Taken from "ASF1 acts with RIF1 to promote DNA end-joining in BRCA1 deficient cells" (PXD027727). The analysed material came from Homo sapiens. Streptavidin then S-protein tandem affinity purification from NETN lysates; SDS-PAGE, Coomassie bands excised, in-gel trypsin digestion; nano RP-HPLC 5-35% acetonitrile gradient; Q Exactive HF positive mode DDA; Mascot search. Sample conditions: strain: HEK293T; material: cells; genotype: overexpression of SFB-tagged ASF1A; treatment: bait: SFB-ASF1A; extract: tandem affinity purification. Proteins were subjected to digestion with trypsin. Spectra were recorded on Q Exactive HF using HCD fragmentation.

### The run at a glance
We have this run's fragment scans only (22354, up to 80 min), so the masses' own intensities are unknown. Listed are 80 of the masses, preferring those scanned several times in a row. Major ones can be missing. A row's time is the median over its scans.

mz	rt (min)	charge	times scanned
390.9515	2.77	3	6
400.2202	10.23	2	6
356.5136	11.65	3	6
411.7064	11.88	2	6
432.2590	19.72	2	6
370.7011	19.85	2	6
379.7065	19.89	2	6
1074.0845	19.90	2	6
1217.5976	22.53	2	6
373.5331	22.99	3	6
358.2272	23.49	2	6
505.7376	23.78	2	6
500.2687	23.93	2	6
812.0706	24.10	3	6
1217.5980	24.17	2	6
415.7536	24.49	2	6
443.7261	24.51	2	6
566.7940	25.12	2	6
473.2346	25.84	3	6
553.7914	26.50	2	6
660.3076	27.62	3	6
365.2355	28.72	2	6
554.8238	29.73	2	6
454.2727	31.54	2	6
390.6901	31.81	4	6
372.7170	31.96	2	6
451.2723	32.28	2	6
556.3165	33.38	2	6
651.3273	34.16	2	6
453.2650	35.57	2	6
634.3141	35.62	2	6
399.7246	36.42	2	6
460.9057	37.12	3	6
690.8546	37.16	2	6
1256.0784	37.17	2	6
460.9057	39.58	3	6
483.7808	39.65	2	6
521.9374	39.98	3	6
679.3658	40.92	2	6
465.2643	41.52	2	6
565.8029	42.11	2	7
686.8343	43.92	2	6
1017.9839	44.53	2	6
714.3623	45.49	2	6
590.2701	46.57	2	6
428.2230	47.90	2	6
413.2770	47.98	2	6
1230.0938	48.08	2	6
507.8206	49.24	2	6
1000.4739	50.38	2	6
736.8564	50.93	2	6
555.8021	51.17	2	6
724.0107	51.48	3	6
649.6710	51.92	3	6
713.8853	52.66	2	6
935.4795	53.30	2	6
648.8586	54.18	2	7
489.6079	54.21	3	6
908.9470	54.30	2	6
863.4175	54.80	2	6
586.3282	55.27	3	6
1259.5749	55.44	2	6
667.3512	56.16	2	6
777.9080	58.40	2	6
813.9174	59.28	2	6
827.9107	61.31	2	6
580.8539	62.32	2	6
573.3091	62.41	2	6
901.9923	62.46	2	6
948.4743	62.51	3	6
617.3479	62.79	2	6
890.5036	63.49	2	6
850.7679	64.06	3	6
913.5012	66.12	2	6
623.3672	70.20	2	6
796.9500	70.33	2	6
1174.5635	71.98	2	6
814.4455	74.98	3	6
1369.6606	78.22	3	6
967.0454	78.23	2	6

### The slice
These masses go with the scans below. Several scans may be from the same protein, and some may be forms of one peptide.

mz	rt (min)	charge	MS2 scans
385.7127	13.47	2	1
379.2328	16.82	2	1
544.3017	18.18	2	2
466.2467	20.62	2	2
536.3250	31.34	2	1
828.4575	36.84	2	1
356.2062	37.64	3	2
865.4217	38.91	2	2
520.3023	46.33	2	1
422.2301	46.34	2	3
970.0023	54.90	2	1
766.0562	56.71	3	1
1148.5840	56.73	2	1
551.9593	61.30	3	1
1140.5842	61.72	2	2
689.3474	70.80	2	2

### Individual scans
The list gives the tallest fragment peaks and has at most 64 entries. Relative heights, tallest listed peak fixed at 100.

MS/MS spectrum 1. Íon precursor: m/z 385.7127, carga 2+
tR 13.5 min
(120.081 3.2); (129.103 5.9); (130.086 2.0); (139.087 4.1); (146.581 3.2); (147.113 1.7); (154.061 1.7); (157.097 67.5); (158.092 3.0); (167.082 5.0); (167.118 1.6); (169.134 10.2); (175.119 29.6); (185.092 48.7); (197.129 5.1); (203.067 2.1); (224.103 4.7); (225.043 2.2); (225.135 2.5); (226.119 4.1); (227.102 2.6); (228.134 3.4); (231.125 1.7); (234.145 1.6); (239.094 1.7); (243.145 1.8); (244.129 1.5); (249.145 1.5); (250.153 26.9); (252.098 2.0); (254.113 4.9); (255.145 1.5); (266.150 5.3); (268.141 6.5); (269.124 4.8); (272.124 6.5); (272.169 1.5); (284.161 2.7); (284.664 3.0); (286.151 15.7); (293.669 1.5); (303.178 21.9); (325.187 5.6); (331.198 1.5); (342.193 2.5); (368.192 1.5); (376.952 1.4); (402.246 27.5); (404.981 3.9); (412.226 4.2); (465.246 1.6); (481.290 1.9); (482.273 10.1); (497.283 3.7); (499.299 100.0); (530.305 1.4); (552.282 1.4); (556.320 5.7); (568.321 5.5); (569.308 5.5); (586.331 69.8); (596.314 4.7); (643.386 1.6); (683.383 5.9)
ID: SPSPVQR (0.99)
From: Probable helicase with zinc finger domain (HELZ, P42694)
Ion assignments: 175.119 y1 +R, 303.178 y2 +Q, 402.246 y3 +V, 499.299 y4 +P, 250.153 y4^2, 586.331 y5 +S, 293.669 y5^2, 683.383 y6 +P, 342.193 y6^2, 185.092 b2 +SP, 272.124 b3 +S, 158.092 y1-NH3, 286.151 y2-NH3, 481.290 y4-H2O, 482.273 y4-NH3, 568.321 y5-H2O, 569.308 y5-NH3, 284.664 y5-H2O^2, 167.082 b2-H2O, 254.113 b3-H2O, 157.097 a2, 244.129 a3, 169.134 internal PV-CO, 197.129 internal PV, 228.134 internal VQ, 266.150 internal SPV-H2O, 284.161 internal SPV, 325.187 internal PVQ

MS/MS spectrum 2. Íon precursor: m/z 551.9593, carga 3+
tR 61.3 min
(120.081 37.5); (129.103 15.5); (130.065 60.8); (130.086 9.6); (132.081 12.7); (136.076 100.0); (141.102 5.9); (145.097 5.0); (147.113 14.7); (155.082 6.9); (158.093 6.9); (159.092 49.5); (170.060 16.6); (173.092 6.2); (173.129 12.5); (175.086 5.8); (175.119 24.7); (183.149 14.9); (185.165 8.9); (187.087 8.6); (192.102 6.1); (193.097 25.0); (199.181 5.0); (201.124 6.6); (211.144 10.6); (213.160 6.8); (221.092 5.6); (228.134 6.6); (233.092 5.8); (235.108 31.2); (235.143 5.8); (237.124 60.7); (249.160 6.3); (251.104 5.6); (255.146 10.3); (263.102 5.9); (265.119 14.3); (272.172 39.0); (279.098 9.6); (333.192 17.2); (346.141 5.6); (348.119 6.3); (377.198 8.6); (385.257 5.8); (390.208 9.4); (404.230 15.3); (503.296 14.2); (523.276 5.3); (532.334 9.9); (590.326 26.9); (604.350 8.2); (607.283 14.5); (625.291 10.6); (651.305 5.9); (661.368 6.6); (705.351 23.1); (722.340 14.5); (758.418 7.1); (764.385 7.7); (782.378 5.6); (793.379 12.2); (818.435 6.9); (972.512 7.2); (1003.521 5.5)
ID: TYVLNPLAPEFIPR with an aluminium ion in place of three protons (+23.958 Da) (unlocalised) (0.40)
From: Probable helicase with zinc finger domain (HELZ, P42694), if the peptide is right
Ion assignments: 175.119 y1 +R, 272.172 y2 +P, 385.257 y3 +I, 782.378 y6 +PE(+23.96)F, 265.119 b2 +TY, 158.093 y1-NH3, 255.146 y2-NH3, 523.276 y9-H2O^2, 237.124 a2, 120.081 immonium F, 136.076 immonium Y

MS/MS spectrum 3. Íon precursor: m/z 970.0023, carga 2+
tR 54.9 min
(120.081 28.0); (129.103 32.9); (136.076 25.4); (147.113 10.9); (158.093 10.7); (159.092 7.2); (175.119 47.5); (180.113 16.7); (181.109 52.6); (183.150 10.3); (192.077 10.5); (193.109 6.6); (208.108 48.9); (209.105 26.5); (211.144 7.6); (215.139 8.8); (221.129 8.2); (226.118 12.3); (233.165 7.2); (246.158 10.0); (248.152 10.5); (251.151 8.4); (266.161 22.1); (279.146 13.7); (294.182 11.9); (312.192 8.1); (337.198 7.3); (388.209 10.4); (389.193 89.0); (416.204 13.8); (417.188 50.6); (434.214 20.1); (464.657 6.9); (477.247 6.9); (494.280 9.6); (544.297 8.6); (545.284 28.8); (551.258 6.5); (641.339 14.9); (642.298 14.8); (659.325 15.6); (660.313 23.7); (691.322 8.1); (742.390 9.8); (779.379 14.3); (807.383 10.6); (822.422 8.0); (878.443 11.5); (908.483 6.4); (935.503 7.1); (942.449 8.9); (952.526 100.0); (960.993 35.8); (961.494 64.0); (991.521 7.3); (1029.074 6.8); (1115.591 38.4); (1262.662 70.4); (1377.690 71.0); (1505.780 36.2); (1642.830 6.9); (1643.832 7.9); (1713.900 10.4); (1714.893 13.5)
ID: QPAHKDFYPLTFFTAR (0.99)
From: Probable helicase with zinc finger domain (HELZ, P42694)
Ion assignments: 175.119 y1 +R, 246.158 y2 +A, 494.280 y4 +FT, 641.339 y5 +F, 742.390 y6 +T, 952.526 y8 +PL, 1115.591 y9 +Y, 1262.662 y10 +F, 1377.690 y11 +D, 1505.780 y12 +K, 1642.830 y13 +H, 1713.900 y14 +A, 226.118 b2 +QP, 434.214 b4 +AH, 158.093 y1-NH3, 477.247 y4-NH3, 935.503 y8-NH3, 208.108 b2-H2O, 279.146 b3-H2O, 416.204 b4-H2O, 417.188 b4-NH3, 544.297 b5-H2O, 545.284 b5-NH3, 659.325 b6-H2O, 660.313 b6-NH3, 807.383 b7-NH3, 960.993 precursor-H2O^2, 961.494 precursor-NH3^2, 181.109 internal AH-CO, 183.150 internal PL-CO, 209.105 internal AH, 211.144 internal PL, 215.139 internal LT, 266.161 internal HK, 294.182 internal PLT-H2O, 312.192 internal PLT, 337.198 internal AHK, 120.081 immonium F, 136.076 immonium Y, 1643.832 y13 13C, 1714.893 y14 13C

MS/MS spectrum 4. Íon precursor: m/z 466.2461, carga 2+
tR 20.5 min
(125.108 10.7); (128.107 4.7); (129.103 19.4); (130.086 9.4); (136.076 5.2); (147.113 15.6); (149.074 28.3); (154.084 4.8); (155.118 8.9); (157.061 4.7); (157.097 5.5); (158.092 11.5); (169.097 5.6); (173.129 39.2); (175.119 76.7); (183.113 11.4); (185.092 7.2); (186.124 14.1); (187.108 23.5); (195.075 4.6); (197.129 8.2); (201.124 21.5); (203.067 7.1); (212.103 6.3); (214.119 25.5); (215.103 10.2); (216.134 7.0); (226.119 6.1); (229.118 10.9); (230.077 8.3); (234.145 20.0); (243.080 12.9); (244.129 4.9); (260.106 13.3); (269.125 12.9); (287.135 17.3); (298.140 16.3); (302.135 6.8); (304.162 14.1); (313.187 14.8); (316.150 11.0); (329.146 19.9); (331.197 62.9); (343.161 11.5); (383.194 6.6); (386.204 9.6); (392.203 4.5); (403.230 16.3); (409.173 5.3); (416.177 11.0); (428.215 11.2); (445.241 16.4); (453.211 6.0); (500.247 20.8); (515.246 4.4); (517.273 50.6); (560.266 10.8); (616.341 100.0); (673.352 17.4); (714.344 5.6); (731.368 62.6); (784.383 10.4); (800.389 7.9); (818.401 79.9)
ID: LSDVNVER (0.99)
From: Probable helicase with zinc finger domain (HELZ, P42694)
Ion assignments: 175.119 y1 +R, 304.162 y2 +E, 403.230 y3 +V, 517.273 y4 +N, 616.341 y5 +V, 731.368 y6 +D, 818.401 y7 +S, 201.124 b2 +LS, 316.150 b3 +D, 158.092 y1-NH3, 287.135 y2-NH3, 386.204 y3-NH3, 500.247 y4-NH3, 714.344 y6-NH3, 800.389 y7-H2O, 183.113 b2-H2O, 298.140 b3-H2O, 173.129 a2, 186.124 internal VN-CO, 187.108 internal DV-CO, 203.067 internal SD, 214.119 internal VN, 215.103 internal DV, 229.118 internal VE, 302.135 internal SDV, 313.187 internal VNV, 329.146 internal DVN, 343.161 internal NVE, 416.177 internal SDVN, 428.215 internal DVNV
Looks chimeric with: MQLDNPSK (2+, m/z 466.73): 147.113 y1, 234.145 y2, 260.106 b2, 331.197 y3, 445.241 y4, 560.266 y5, 673.352 y6

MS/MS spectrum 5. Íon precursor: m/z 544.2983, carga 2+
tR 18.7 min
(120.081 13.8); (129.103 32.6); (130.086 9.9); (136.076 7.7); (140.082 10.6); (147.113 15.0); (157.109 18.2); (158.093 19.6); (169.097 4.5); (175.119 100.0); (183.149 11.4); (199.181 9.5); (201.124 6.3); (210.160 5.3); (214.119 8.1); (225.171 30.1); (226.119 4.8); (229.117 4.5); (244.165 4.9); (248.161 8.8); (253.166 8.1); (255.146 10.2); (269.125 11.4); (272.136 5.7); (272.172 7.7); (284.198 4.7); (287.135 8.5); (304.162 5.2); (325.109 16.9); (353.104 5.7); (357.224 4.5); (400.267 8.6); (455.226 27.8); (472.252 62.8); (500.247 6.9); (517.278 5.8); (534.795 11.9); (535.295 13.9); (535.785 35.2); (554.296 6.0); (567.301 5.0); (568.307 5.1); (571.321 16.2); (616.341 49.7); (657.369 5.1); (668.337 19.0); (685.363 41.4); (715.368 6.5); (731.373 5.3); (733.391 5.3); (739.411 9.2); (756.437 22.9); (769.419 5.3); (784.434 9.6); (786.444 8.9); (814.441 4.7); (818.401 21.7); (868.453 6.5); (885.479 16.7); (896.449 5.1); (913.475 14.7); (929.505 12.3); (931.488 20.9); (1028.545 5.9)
Against scan 4, this peptide measures about 156.10 Da heavier. Shared peaks include scan 4's y1, y2, y4, y5, y6 and y7. Shifted by that mass: that scan's b2 to 357.224 (b3 here), b3 to 472.252 (b4 here).
ID: RLSDVNVER (0.99)
From: Probable helicase with zinc finger domain (HELZ, P42694)
Ion assignments: 175.119 y1 +R, 304.162 y2 +E, 517.278 y4 +NV, 616.341 y5 +V, 731.373 y6 +D, 818.401 y7 +S, 931.488 y8 +L, 357.224 b3 +RLS, 472.252 b4 +D, 571.321 b5 +V, 685.363 b6 +N, 784.434 b7 +V, 913.475 b8 +E, 157.109 y1-H2O, 158.093 y1-NH3, 287.135 y2-NH3, 500.247 y4-NH3, 253.166 b2-NH3, 455.226 b4-NH3, 554.296 b5-NH3, 668.337 b6-NH3, 896.449 b8-NH3, 657.369 a6, 756.437 a7, 885.479 a8, 535.295 precursor-H2O^2, 535.785 precursor-NH3^2, 201.124 internal LS, 214.119 internal VN, 229.117 internal VE

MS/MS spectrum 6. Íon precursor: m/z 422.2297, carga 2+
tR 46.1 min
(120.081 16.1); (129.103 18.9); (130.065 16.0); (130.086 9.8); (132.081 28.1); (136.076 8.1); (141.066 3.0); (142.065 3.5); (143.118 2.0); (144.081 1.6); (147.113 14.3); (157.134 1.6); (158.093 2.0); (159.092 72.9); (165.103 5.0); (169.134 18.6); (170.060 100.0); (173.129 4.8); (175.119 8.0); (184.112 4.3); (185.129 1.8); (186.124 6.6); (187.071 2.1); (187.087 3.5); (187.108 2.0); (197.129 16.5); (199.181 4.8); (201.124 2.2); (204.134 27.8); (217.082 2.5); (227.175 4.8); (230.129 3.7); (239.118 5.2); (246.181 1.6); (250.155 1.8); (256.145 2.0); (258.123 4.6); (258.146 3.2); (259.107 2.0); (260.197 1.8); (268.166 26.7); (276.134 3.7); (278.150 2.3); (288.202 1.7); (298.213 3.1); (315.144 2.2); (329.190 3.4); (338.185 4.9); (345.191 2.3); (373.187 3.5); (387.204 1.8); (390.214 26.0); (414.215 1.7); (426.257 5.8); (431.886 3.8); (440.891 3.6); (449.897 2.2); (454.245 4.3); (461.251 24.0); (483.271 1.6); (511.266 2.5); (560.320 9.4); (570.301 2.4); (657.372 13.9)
ID: WPVAWGK (0.99)
From: Probable helicase with zinc finger domain (HELZ, P42694)
Ion assignments: 147.113 y1 +K, 204.134 y2 +G, 390.214 y3 +W, 461.251 y4 +A, 560.320 y5 +V, 657.372 y6 +P, 329.190 y6^2, 454.245 b4, 129.103 y1-H2O, 130.086 y1-NH3, 186.124 y2-H2O, 187.108 y2-NH3, 373.187 y3-NH3, 256.145 a2, 268.166 internal PVA, 315.144 internal AWG, 414.215 internal VAWG, 511.266 internal PVAWG, 159.092 immonium W

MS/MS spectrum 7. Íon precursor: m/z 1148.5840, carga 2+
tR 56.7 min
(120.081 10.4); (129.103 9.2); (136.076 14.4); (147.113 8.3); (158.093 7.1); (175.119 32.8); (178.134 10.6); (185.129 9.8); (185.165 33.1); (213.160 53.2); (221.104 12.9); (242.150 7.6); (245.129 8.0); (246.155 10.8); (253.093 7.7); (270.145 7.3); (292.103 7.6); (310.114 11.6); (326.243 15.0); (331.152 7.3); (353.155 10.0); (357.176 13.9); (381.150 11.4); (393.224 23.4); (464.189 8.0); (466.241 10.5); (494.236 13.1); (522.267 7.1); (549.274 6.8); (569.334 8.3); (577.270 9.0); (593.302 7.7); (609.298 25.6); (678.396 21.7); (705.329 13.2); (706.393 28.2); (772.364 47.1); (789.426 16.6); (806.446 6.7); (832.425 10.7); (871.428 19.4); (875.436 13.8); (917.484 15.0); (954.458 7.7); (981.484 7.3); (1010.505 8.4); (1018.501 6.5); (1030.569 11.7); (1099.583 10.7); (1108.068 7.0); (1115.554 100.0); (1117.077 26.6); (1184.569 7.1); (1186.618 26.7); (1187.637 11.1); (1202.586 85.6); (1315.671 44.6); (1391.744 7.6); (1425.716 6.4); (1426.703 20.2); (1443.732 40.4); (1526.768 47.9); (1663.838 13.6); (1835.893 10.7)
ID: IVLAGDHM(+15.99)QLSPFVYSEFAR (0.99)
From: Probable helicase with zinc finger domain (HELZ, P42694)
Ion assignments: 175.119 y1 +R, 246.155 y2 +A, 393.224 y3 +F, 522.267 y4 +E, 609.298 y5 +S, 772.364 y6 +Y, 871.428 y7 +V, 1018.501 y8 +F, 1115.554 y9 +P, 1202.586 y10 +S, 1315.671 y11 +L, 1443.732 y12 +Q, 213.160 b2 +IV, 326.243 b3 +L, 569.334 b6 +AGD, 706.393 b7 +H, 981.484 b9 +M(+15.99)Q, 1425.716 b13, 158.093 y1-NH3, 1184.569 y10-H2O, 1426.703 y12-NH3, 1526.768 y13-CH4SO, 789.426 b8-CH4SO, 917.484 b9-CH4SO, 1030.569 b10-CH4SO, 185.165 a2, 678.396 a7, 185.129 internal LA, 242.150 internal QL, 245.129 internal PF, 253.093 internal DH, 310.114 internal GDH, 357.176 internal LAGD, 381.150 internal AGDH, 120.081 immonium F, 136.076 immonium Y

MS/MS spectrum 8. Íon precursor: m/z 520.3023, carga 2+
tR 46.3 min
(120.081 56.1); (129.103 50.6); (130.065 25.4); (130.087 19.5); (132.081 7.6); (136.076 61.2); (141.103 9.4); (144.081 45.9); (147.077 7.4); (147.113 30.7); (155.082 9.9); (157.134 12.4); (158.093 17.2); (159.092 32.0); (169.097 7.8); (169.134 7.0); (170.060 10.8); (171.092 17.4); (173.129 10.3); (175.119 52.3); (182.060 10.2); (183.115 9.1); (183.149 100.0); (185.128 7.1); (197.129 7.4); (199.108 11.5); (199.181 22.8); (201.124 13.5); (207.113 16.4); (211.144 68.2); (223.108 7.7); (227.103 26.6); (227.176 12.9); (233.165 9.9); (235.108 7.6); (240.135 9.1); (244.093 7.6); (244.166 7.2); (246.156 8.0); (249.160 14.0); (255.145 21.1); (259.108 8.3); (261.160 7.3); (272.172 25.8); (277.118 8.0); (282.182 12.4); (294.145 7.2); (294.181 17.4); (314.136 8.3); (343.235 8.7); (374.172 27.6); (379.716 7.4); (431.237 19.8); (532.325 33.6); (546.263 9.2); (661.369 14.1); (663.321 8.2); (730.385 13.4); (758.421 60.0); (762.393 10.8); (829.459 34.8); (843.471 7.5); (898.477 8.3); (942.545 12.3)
ID: PLAPEFIPR (0.99)
From: Probable helicase with zinc finger domain (HELZ, P42694)
Ion assignments: 175.119 y1 +R, 272.172 y2 +P, 532.325 y4 +FI, 661.369 y5 +E, 758.421 y6 +P, 379.716 y6^2, 829.459 y7 +A, 942.545 y8 +L, 211.144 b2 +PL, 282.182 b3 +A, 158.093 y1-NH3, 255.145 y2-NH3, 183.149 a2, 141.103 internal AP-CO, 157.134 internal LA-CO, 169.097 internal AP, 185.128 internal LA, 199.108 internal PE-CO, 227.103 internal PE, 233.165 internal FI-CO, 259.108 internal EF-H2O, 261.160 internal FI, 277.118 internal EF, 374.172 internal PEF, 120.081 immonium F

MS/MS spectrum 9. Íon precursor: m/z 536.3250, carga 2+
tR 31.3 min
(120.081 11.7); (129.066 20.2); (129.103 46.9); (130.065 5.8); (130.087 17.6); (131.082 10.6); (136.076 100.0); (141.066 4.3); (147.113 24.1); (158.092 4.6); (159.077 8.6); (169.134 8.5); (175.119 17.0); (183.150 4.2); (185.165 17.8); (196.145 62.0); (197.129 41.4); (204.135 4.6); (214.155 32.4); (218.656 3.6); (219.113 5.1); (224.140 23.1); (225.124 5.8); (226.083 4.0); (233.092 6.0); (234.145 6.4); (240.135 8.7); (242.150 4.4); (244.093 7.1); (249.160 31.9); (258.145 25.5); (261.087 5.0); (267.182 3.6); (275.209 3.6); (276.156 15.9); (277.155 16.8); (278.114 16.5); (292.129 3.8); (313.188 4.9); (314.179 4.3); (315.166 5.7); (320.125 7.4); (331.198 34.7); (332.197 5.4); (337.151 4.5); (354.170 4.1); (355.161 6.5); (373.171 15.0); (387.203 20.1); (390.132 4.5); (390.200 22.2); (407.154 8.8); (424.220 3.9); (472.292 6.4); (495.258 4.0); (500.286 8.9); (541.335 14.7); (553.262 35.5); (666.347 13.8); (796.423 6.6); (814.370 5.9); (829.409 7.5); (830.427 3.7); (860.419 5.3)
ID: QLEALELKK (0.70)
From: Probable helicase with zinc finger domain (HELZ, P42694), if the peptide is right
Ion assignments: 147.113 y1 +K, 275.209 y2 +K, 472.292 y8^2, 242.150 b2 +QL, 129.103 y1-H2O, 130.087 y1-NH3, 224.140 b2-H2O, 225.124 b2-NH3, 354.170 b3-NH3, 424.220 b4-H2O, 666.347 b6-H2O, 214.155 a2

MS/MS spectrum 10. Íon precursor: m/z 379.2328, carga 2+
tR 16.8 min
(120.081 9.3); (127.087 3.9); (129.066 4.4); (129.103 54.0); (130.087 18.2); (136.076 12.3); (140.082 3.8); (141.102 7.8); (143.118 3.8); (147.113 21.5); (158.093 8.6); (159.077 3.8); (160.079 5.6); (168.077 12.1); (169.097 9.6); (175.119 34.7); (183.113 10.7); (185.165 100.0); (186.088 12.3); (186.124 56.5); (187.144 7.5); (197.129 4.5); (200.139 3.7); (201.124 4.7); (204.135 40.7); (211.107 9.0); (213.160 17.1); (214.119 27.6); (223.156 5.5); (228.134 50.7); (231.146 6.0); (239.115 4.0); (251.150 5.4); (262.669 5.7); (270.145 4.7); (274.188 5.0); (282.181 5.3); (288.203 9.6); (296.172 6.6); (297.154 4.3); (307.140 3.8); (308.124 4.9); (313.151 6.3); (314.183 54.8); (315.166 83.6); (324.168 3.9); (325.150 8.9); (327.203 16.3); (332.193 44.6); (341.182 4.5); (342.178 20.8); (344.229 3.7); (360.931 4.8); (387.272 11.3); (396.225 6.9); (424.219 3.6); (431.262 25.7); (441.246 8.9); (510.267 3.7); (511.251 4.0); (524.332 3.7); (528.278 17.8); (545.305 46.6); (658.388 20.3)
ID: VLNVQGK (0.99)
From: Probable helicase with zinc finger domain (HELZ, P42694)
Ion assignments: 147.113 y1 +K, 204.135 y2 +G, 332.193 y3 +Q, 431.262 y4 +V, 545.305 y5 +N, 658.388 y6 +L, 213.160 b2 +VL, 327.203 b3 +N, 129.103 y1-H2O, 130.087 y1-NH3, 186.124 y2-H2O, 314.183 y3-H2O, 315.166 y3-NH3, 528.278 y5-NH3, 185.165 a2, 158.093 internal QG-CO, 186.088 internal QG, 200.139 internal LN-CO, 214.119 internal NV, 228.134 internal LN, 342.178 internal NVQ

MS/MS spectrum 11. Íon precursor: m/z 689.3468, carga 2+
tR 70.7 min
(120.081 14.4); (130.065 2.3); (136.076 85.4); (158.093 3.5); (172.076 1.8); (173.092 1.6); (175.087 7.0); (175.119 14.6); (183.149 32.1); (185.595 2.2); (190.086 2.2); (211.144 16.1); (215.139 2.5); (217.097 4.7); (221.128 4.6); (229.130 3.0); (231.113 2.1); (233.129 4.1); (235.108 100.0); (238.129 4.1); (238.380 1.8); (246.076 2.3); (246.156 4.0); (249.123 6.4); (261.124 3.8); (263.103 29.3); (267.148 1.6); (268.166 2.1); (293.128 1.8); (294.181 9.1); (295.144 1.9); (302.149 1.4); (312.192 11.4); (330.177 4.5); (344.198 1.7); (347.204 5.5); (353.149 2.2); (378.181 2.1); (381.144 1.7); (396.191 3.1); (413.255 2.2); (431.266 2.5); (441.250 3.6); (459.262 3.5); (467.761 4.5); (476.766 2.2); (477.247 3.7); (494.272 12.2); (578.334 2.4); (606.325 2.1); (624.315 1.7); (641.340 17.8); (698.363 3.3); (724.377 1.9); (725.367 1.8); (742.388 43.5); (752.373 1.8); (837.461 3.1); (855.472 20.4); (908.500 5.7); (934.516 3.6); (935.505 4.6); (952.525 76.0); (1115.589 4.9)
Relative to scan 3, this peptide measures about 561.31 Da lighter. Shared peaks include that scan's y1, y2, y4, y5, y6, y8 and y9.
ID: DFYPLTFFTAR (0.99)
From: Probable helicase with zinc finger domain (HELZ, P42694)
Ion assignments: 175.119 y1 +R, 246.156 y2 +A, 347.204 y3 +T, 494.272 y4 +F, 641.340 y5 +F, 742.388 y6 +T, 855.472 y7 +L, 952.525 y8 +P, 476.766 y8^2, 1115.589 y9 +Y, 263.103 b2 +DF, 158.093 y1-NH3, 229.130 y2-NH3, 330.177 y3-NH3, 477.247 y4-NH3, 624.315 y5-NH3, 724.377 y6-H2O, 725.367 y6-NH3, 837.461 y7-H2O, 934.516 y8-H2O, 935.505 y8-NH3, 467.761 y8-H2O^2, 235.108 a2, 173.092 internal TA, 183.149 internal PL-CO, 211.144 internal PL, 215.139 internal LT, 221.128 internal TF-CO, 231.113 internal TF-H2O, 233.129 internal YP-CO, 249.123 internal TF, 261.124 internal YP, 267.148 internal FF-CO, 294.181 internal PLT-H2O, 295.144 internal FF, 312.192 internal PLT, 378.181 internal TFF-H2O, 396.191 internal TFF, 459.262 internal PLTF, 606.325 internal PLTFF, 120.081 immonium F, 136.076 immonium Y

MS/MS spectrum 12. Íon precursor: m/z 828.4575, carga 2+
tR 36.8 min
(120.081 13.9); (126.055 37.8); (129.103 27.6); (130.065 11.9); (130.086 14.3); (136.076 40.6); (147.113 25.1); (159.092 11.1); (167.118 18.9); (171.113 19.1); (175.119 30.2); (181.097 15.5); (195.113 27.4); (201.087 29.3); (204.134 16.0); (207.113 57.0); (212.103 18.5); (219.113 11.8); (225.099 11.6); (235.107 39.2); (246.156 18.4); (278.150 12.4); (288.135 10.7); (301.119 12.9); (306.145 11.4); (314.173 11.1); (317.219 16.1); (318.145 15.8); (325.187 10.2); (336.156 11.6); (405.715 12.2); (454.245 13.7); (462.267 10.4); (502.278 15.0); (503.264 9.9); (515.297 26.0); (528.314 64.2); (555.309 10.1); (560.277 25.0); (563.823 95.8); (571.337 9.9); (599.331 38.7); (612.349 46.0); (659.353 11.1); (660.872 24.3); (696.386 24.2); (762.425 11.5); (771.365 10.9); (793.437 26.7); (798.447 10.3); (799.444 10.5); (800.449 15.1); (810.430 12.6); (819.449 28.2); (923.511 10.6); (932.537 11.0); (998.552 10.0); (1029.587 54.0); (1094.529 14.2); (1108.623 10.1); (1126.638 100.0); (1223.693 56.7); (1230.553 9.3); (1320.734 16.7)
ID: AYTPPPPLGPHPNLGK (0.90)
From: Probable helicase with zinc finger domain (HELZ, P42694)
Ion assignments: 147.113 y1 +K, 204.134 y2 +G, 317.219 y3 +L, 528.314 y5 +PN, 762.425 y7 +PH, 819.449 y8 +G, 932.537 y9 +L, 1029.587 y10 +P, 515.297 y10^2, 1126.638 y11 +P, 563.823 y11^2, 1223.693 y12 +P, 612.349 y12^2, 1320.734 y13 +P, 660.872 y13^2, 235.107 b2 +AY, 336.156 b3 +T, 129.103 y1-H2O, 130.086 y1-NH3, 555.309 y11-NH3^2, 318.145 b3-H2O, 207.113 a2, 167.118 internal PP-CO, 171.113 internal LG, 195.113 internal PP, 212.103 internal PN, 325.187 internal PNL, 502.278 internal PLGPH, 599.331 internal PPLGPH, 136.076 immonium Y

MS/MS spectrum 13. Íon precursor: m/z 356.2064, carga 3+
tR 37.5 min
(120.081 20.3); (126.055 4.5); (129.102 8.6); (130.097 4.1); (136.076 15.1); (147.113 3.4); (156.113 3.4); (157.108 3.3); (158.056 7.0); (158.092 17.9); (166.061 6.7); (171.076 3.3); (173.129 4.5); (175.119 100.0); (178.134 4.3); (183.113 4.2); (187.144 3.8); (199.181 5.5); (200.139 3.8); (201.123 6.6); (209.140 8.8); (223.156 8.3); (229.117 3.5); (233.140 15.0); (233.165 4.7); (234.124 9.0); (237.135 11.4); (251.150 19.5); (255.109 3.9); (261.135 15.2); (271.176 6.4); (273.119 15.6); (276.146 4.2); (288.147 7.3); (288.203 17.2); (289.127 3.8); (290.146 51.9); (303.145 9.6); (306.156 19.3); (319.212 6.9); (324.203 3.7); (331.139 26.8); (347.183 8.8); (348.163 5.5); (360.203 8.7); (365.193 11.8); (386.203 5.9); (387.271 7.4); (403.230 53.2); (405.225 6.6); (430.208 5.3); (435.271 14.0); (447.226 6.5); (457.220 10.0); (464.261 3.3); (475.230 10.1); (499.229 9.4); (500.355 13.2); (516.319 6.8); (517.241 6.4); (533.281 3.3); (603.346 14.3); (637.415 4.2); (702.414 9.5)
ID: NLHVSLLDR (0.99)
From: Probable helicase with zinc finger domain (HELZ, P42694)
Ion assignments: 175.119 y1 +R, 290.146 y2 +D, 403.230 y3 +L, 516.319 y4 +L, 603.346 y5 +S, 702.414 y6 +V, 365.193 b3 +NLH, 464.261 b4 +V, 157.108 y1-H2O, 158.092 y1-NH3, 273.119 y2-NH3, 386.203 y3-NH3, 347.183 b3-H2O, 348.163 b3-NH3, 533.281 b5-H2O, 200.139 a2, 173.129 internal SL-CO, 183.113 internal SL-H2O, 201.123 internal SL, 209.140 internal HV-CO, 223.156 internal LH-CO, 229.117 internal LD, 237.135 internal HV, 251.150 internal LH

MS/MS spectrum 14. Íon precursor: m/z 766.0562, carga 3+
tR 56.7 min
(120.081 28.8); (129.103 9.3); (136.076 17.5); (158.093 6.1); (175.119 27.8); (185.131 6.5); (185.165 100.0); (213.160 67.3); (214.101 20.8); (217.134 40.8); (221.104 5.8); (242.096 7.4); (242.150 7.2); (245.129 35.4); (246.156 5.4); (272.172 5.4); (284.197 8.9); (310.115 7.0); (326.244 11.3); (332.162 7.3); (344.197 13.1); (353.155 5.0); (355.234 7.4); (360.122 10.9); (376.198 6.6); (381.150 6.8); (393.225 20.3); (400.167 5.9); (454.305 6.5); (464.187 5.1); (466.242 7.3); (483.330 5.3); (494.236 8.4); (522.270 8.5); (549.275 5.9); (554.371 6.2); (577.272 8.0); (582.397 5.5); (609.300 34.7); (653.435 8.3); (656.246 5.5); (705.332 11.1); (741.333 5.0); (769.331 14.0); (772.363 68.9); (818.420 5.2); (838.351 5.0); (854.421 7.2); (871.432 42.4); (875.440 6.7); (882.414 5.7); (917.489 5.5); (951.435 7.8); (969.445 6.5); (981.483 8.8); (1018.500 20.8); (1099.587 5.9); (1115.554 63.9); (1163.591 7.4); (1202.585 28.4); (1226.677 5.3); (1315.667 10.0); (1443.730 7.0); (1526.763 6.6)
Same neutral mass as scan 7, in a different charge state and at about the same time. The peaks in common include scan 7's y5, y6, y7, y8, y9, y10, y11 and y12.
ID: IVLAGDHM(+15.99)QLSPFVYSEFAR (0.99)
From: Probable helicase with zinc finger domain (HELZ, P42694)
Ion assignments: 175.119 y1 +R, 246.156 y2 +A, 393.225 y3 +F, 522.270 y4 +E, 609.300 y5 +S, 772.363 y6 +Y, 871.432 y7 +V, 1018.500 y8 +F, 1115.554 y9 +P, 1202.585 y10 +S, 1315.667 y11 +L, 1443.730 y12 +Q, 213.160 b2 +IV, 326.244 b3 +L, 454.305 b5 +AG, 981.483 b9, 158.093 y1-NH3, 376.198 y3-NH3, 549.275 y9-H2O^2, 1526.763 y13-CH4SO, 917.489 b9-CH4SO, 1163.591 b11-H2O, 185.165 a2, 185.131 internal LA, 217.134 internal PF-CO, 242.150 internal QL, 245.129 internal PF, 284.197 internal VLA, 310.115 internal GDH, 332.162 internal SPF, 344.197 internal PFV, 381.150 internal AGDH, 120.081 immonium F, 136.076 immonium Y

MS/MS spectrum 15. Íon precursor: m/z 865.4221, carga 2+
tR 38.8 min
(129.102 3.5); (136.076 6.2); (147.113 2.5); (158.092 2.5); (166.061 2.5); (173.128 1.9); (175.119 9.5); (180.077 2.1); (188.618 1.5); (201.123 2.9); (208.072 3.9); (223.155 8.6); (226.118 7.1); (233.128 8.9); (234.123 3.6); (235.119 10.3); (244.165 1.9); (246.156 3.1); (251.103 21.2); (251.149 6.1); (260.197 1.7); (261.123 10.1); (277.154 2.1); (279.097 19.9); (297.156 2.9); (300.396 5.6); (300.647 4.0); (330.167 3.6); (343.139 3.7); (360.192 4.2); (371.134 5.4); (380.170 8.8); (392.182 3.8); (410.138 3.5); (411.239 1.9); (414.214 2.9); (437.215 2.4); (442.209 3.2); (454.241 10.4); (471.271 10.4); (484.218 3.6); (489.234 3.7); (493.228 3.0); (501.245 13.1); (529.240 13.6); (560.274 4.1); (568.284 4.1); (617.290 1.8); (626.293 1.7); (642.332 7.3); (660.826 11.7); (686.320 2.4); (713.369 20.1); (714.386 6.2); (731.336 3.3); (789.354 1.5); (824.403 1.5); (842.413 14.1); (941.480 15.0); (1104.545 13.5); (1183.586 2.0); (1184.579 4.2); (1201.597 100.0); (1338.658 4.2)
ID: DYLHPYVEAGNPQAR (0.99)
From: Probable helicase with zinc finger domain (HELZ, P42694)
Ion assignments: 175.119 y1 +R, 246.156 y2 +A, 471.271 y4 +PQ, 642.332 y6 +GN, 713.369 y7 +A, 842.413 y8 +E, 941.480 y9 +V, 1104.545 y10 +Y, 1201.597 y11 +P, 1338.658 y12 +H, 279.097 b2 +DY, 392.182 b3 +L, 529.240 b4 +H, 626.293 b5 +P, 789.354 b6 +Y, 158.092 y1-NH3, 454.241 y4-NH3, 568.284 y5-NH3, 824.403 y8-H2O, 1183.586 y11-H2O, 1184.579 y11-NH3, 660.826 y12-H2O^2, 251.103 a2, 501.245 a4, 223.155 internal LH-CO, 226.118 internal PQ, 233.128 internal PY-CO, 235.119 internal HP, 251.149 internal LH, 261.123 internal PY, 277.154 internal YL, 297.156 internal PQA, 360.192 internal PYV, 414.214 internal YLH, 489.234 internal PYVE, 560.274 internal PYVEA, 617.290 internal PYVEAG, 136.076 immonium Y

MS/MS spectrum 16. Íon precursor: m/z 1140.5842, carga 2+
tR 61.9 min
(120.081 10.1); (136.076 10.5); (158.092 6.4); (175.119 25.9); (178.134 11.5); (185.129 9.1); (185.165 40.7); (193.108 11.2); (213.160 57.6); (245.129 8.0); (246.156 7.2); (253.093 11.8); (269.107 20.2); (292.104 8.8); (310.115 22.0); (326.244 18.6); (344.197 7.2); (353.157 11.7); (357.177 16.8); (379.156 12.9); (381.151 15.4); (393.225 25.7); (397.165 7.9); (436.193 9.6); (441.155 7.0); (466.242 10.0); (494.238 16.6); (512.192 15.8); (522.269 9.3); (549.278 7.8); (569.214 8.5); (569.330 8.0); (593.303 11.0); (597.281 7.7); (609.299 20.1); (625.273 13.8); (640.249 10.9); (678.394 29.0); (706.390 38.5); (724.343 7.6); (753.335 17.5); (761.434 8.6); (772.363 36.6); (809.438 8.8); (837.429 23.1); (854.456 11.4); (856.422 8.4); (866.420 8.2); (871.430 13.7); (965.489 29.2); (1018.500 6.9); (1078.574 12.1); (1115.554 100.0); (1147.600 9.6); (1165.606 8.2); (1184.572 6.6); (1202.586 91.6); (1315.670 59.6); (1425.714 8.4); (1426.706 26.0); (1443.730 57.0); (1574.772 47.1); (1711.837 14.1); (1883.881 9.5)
Relative to scan 14, this peptide measures about 15.99 Da lighter. The peaks in common include scan 14's y5, y6, y7, y8, y9, y10, y11 and y12. Moved by the same mass: that scan's b9 to 965.489.
ID: IVLAGDHMQLSPFVYSEFAR (0.99)
From: Probable helicase with zinc finger domain (HELZ, P42694)
Ion assignments: 175.119 y1 +R, 246.156 y2 +A, 393.225 y3 +F, 522.269 y4 +E, 609.299 y5 +S, 772.363 y6 +Y, 871.430 y7 +V, 1018.500 y8 +F, 1115.554 y9 +P, 1202.586 y10 +S, 1315.670 y11 +L, 1443.730 y12 +Q, 1574.772 y13 +M, 1711.837 y14 +H, 856.422 y14^2, 1883.881 y16 +GD, 213.160 b2 +IV, 326.244 b3 +L, 569.330 b6 +AGD, 706.390 b7 +H, 837.429 b8 +M, 965.489 b9 +Q, 1078.574 b10 +L, 1165.606 b11 +S, 158.092 y1-NH3, 1184.572 y10-H2O, 1425.714 y12-H2O, 1426.706 y12-NH3, 1147.600 b11-H2O, 185.165 a2, 678.394 a7, 809.438 a8, 185.129 internal LA, 245.129 internal PF, 253.093 internal DH, 269.107 internal HM, 310.115 internal GDH, 344.197 internal PFV, 357.177 internal LAGD, 381.151 internal AGDH, 397.165 internal HMQ, 441.155 internal GDHM, 512.192 internal DHMQ, 120.081 immonium F, 136.076 immonium Y

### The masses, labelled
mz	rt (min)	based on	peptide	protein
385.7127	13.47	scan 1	SPSPVQR	HELZ
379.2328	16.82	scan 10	VLNVQGK	HELZ
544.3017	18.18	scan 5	RLSDVNVER	HELZ
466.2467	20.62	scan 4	LSDVNVER	HELZ
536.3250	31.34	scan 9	QLEALELKK (uncertain)	HELZ, if the peptide is right
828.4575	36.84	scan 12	AYTPPPPLGPHPNLGK	HELZ
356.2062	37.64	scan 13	NLHVSLLDR	HELZ
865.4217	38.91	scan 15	DYLHPYVEAGNPQAR	HELZ
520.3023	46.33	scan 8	PLAPEFIPR	HELZ
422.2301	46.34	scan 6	WPVAWGK	HELZ
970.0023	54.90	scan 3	QPAHKDFYPLTFFTAR	HELZ
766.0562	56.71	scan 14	IVLAGDHM(+15.99)QLSPFVYSEFAR	HELZ
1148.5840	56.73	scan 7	IVLAGDHM(+15.99)QLSPFVYSEFAR	HELZ
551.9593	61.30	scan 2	TYVLNPLAPEFIPR plus an aluminium ion in place of three protons (+23.958 Da), site not determined (only a guess)	HELZ, if the peptide is right
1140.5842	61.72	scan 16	IVLAGDHMQLSPFVYSEFAR	HELZ
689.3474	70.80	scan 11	DFYPLTFFTAR	HELZ

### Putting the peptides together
- Scans 1, 3, 4, 5, 6, 7, 8, 10, 11, 12, 13, 14, 15 and 16: 12 peptides of Probable helicase with zinc finger domain (HELZ, P42694). These scans cover residues 709-723, 817-836, 839-847, 891-906, 938-944, 971-986, 1102-1110 and 1161-1183 of its 1942 residues. Scans 2 and 9 may belong here too.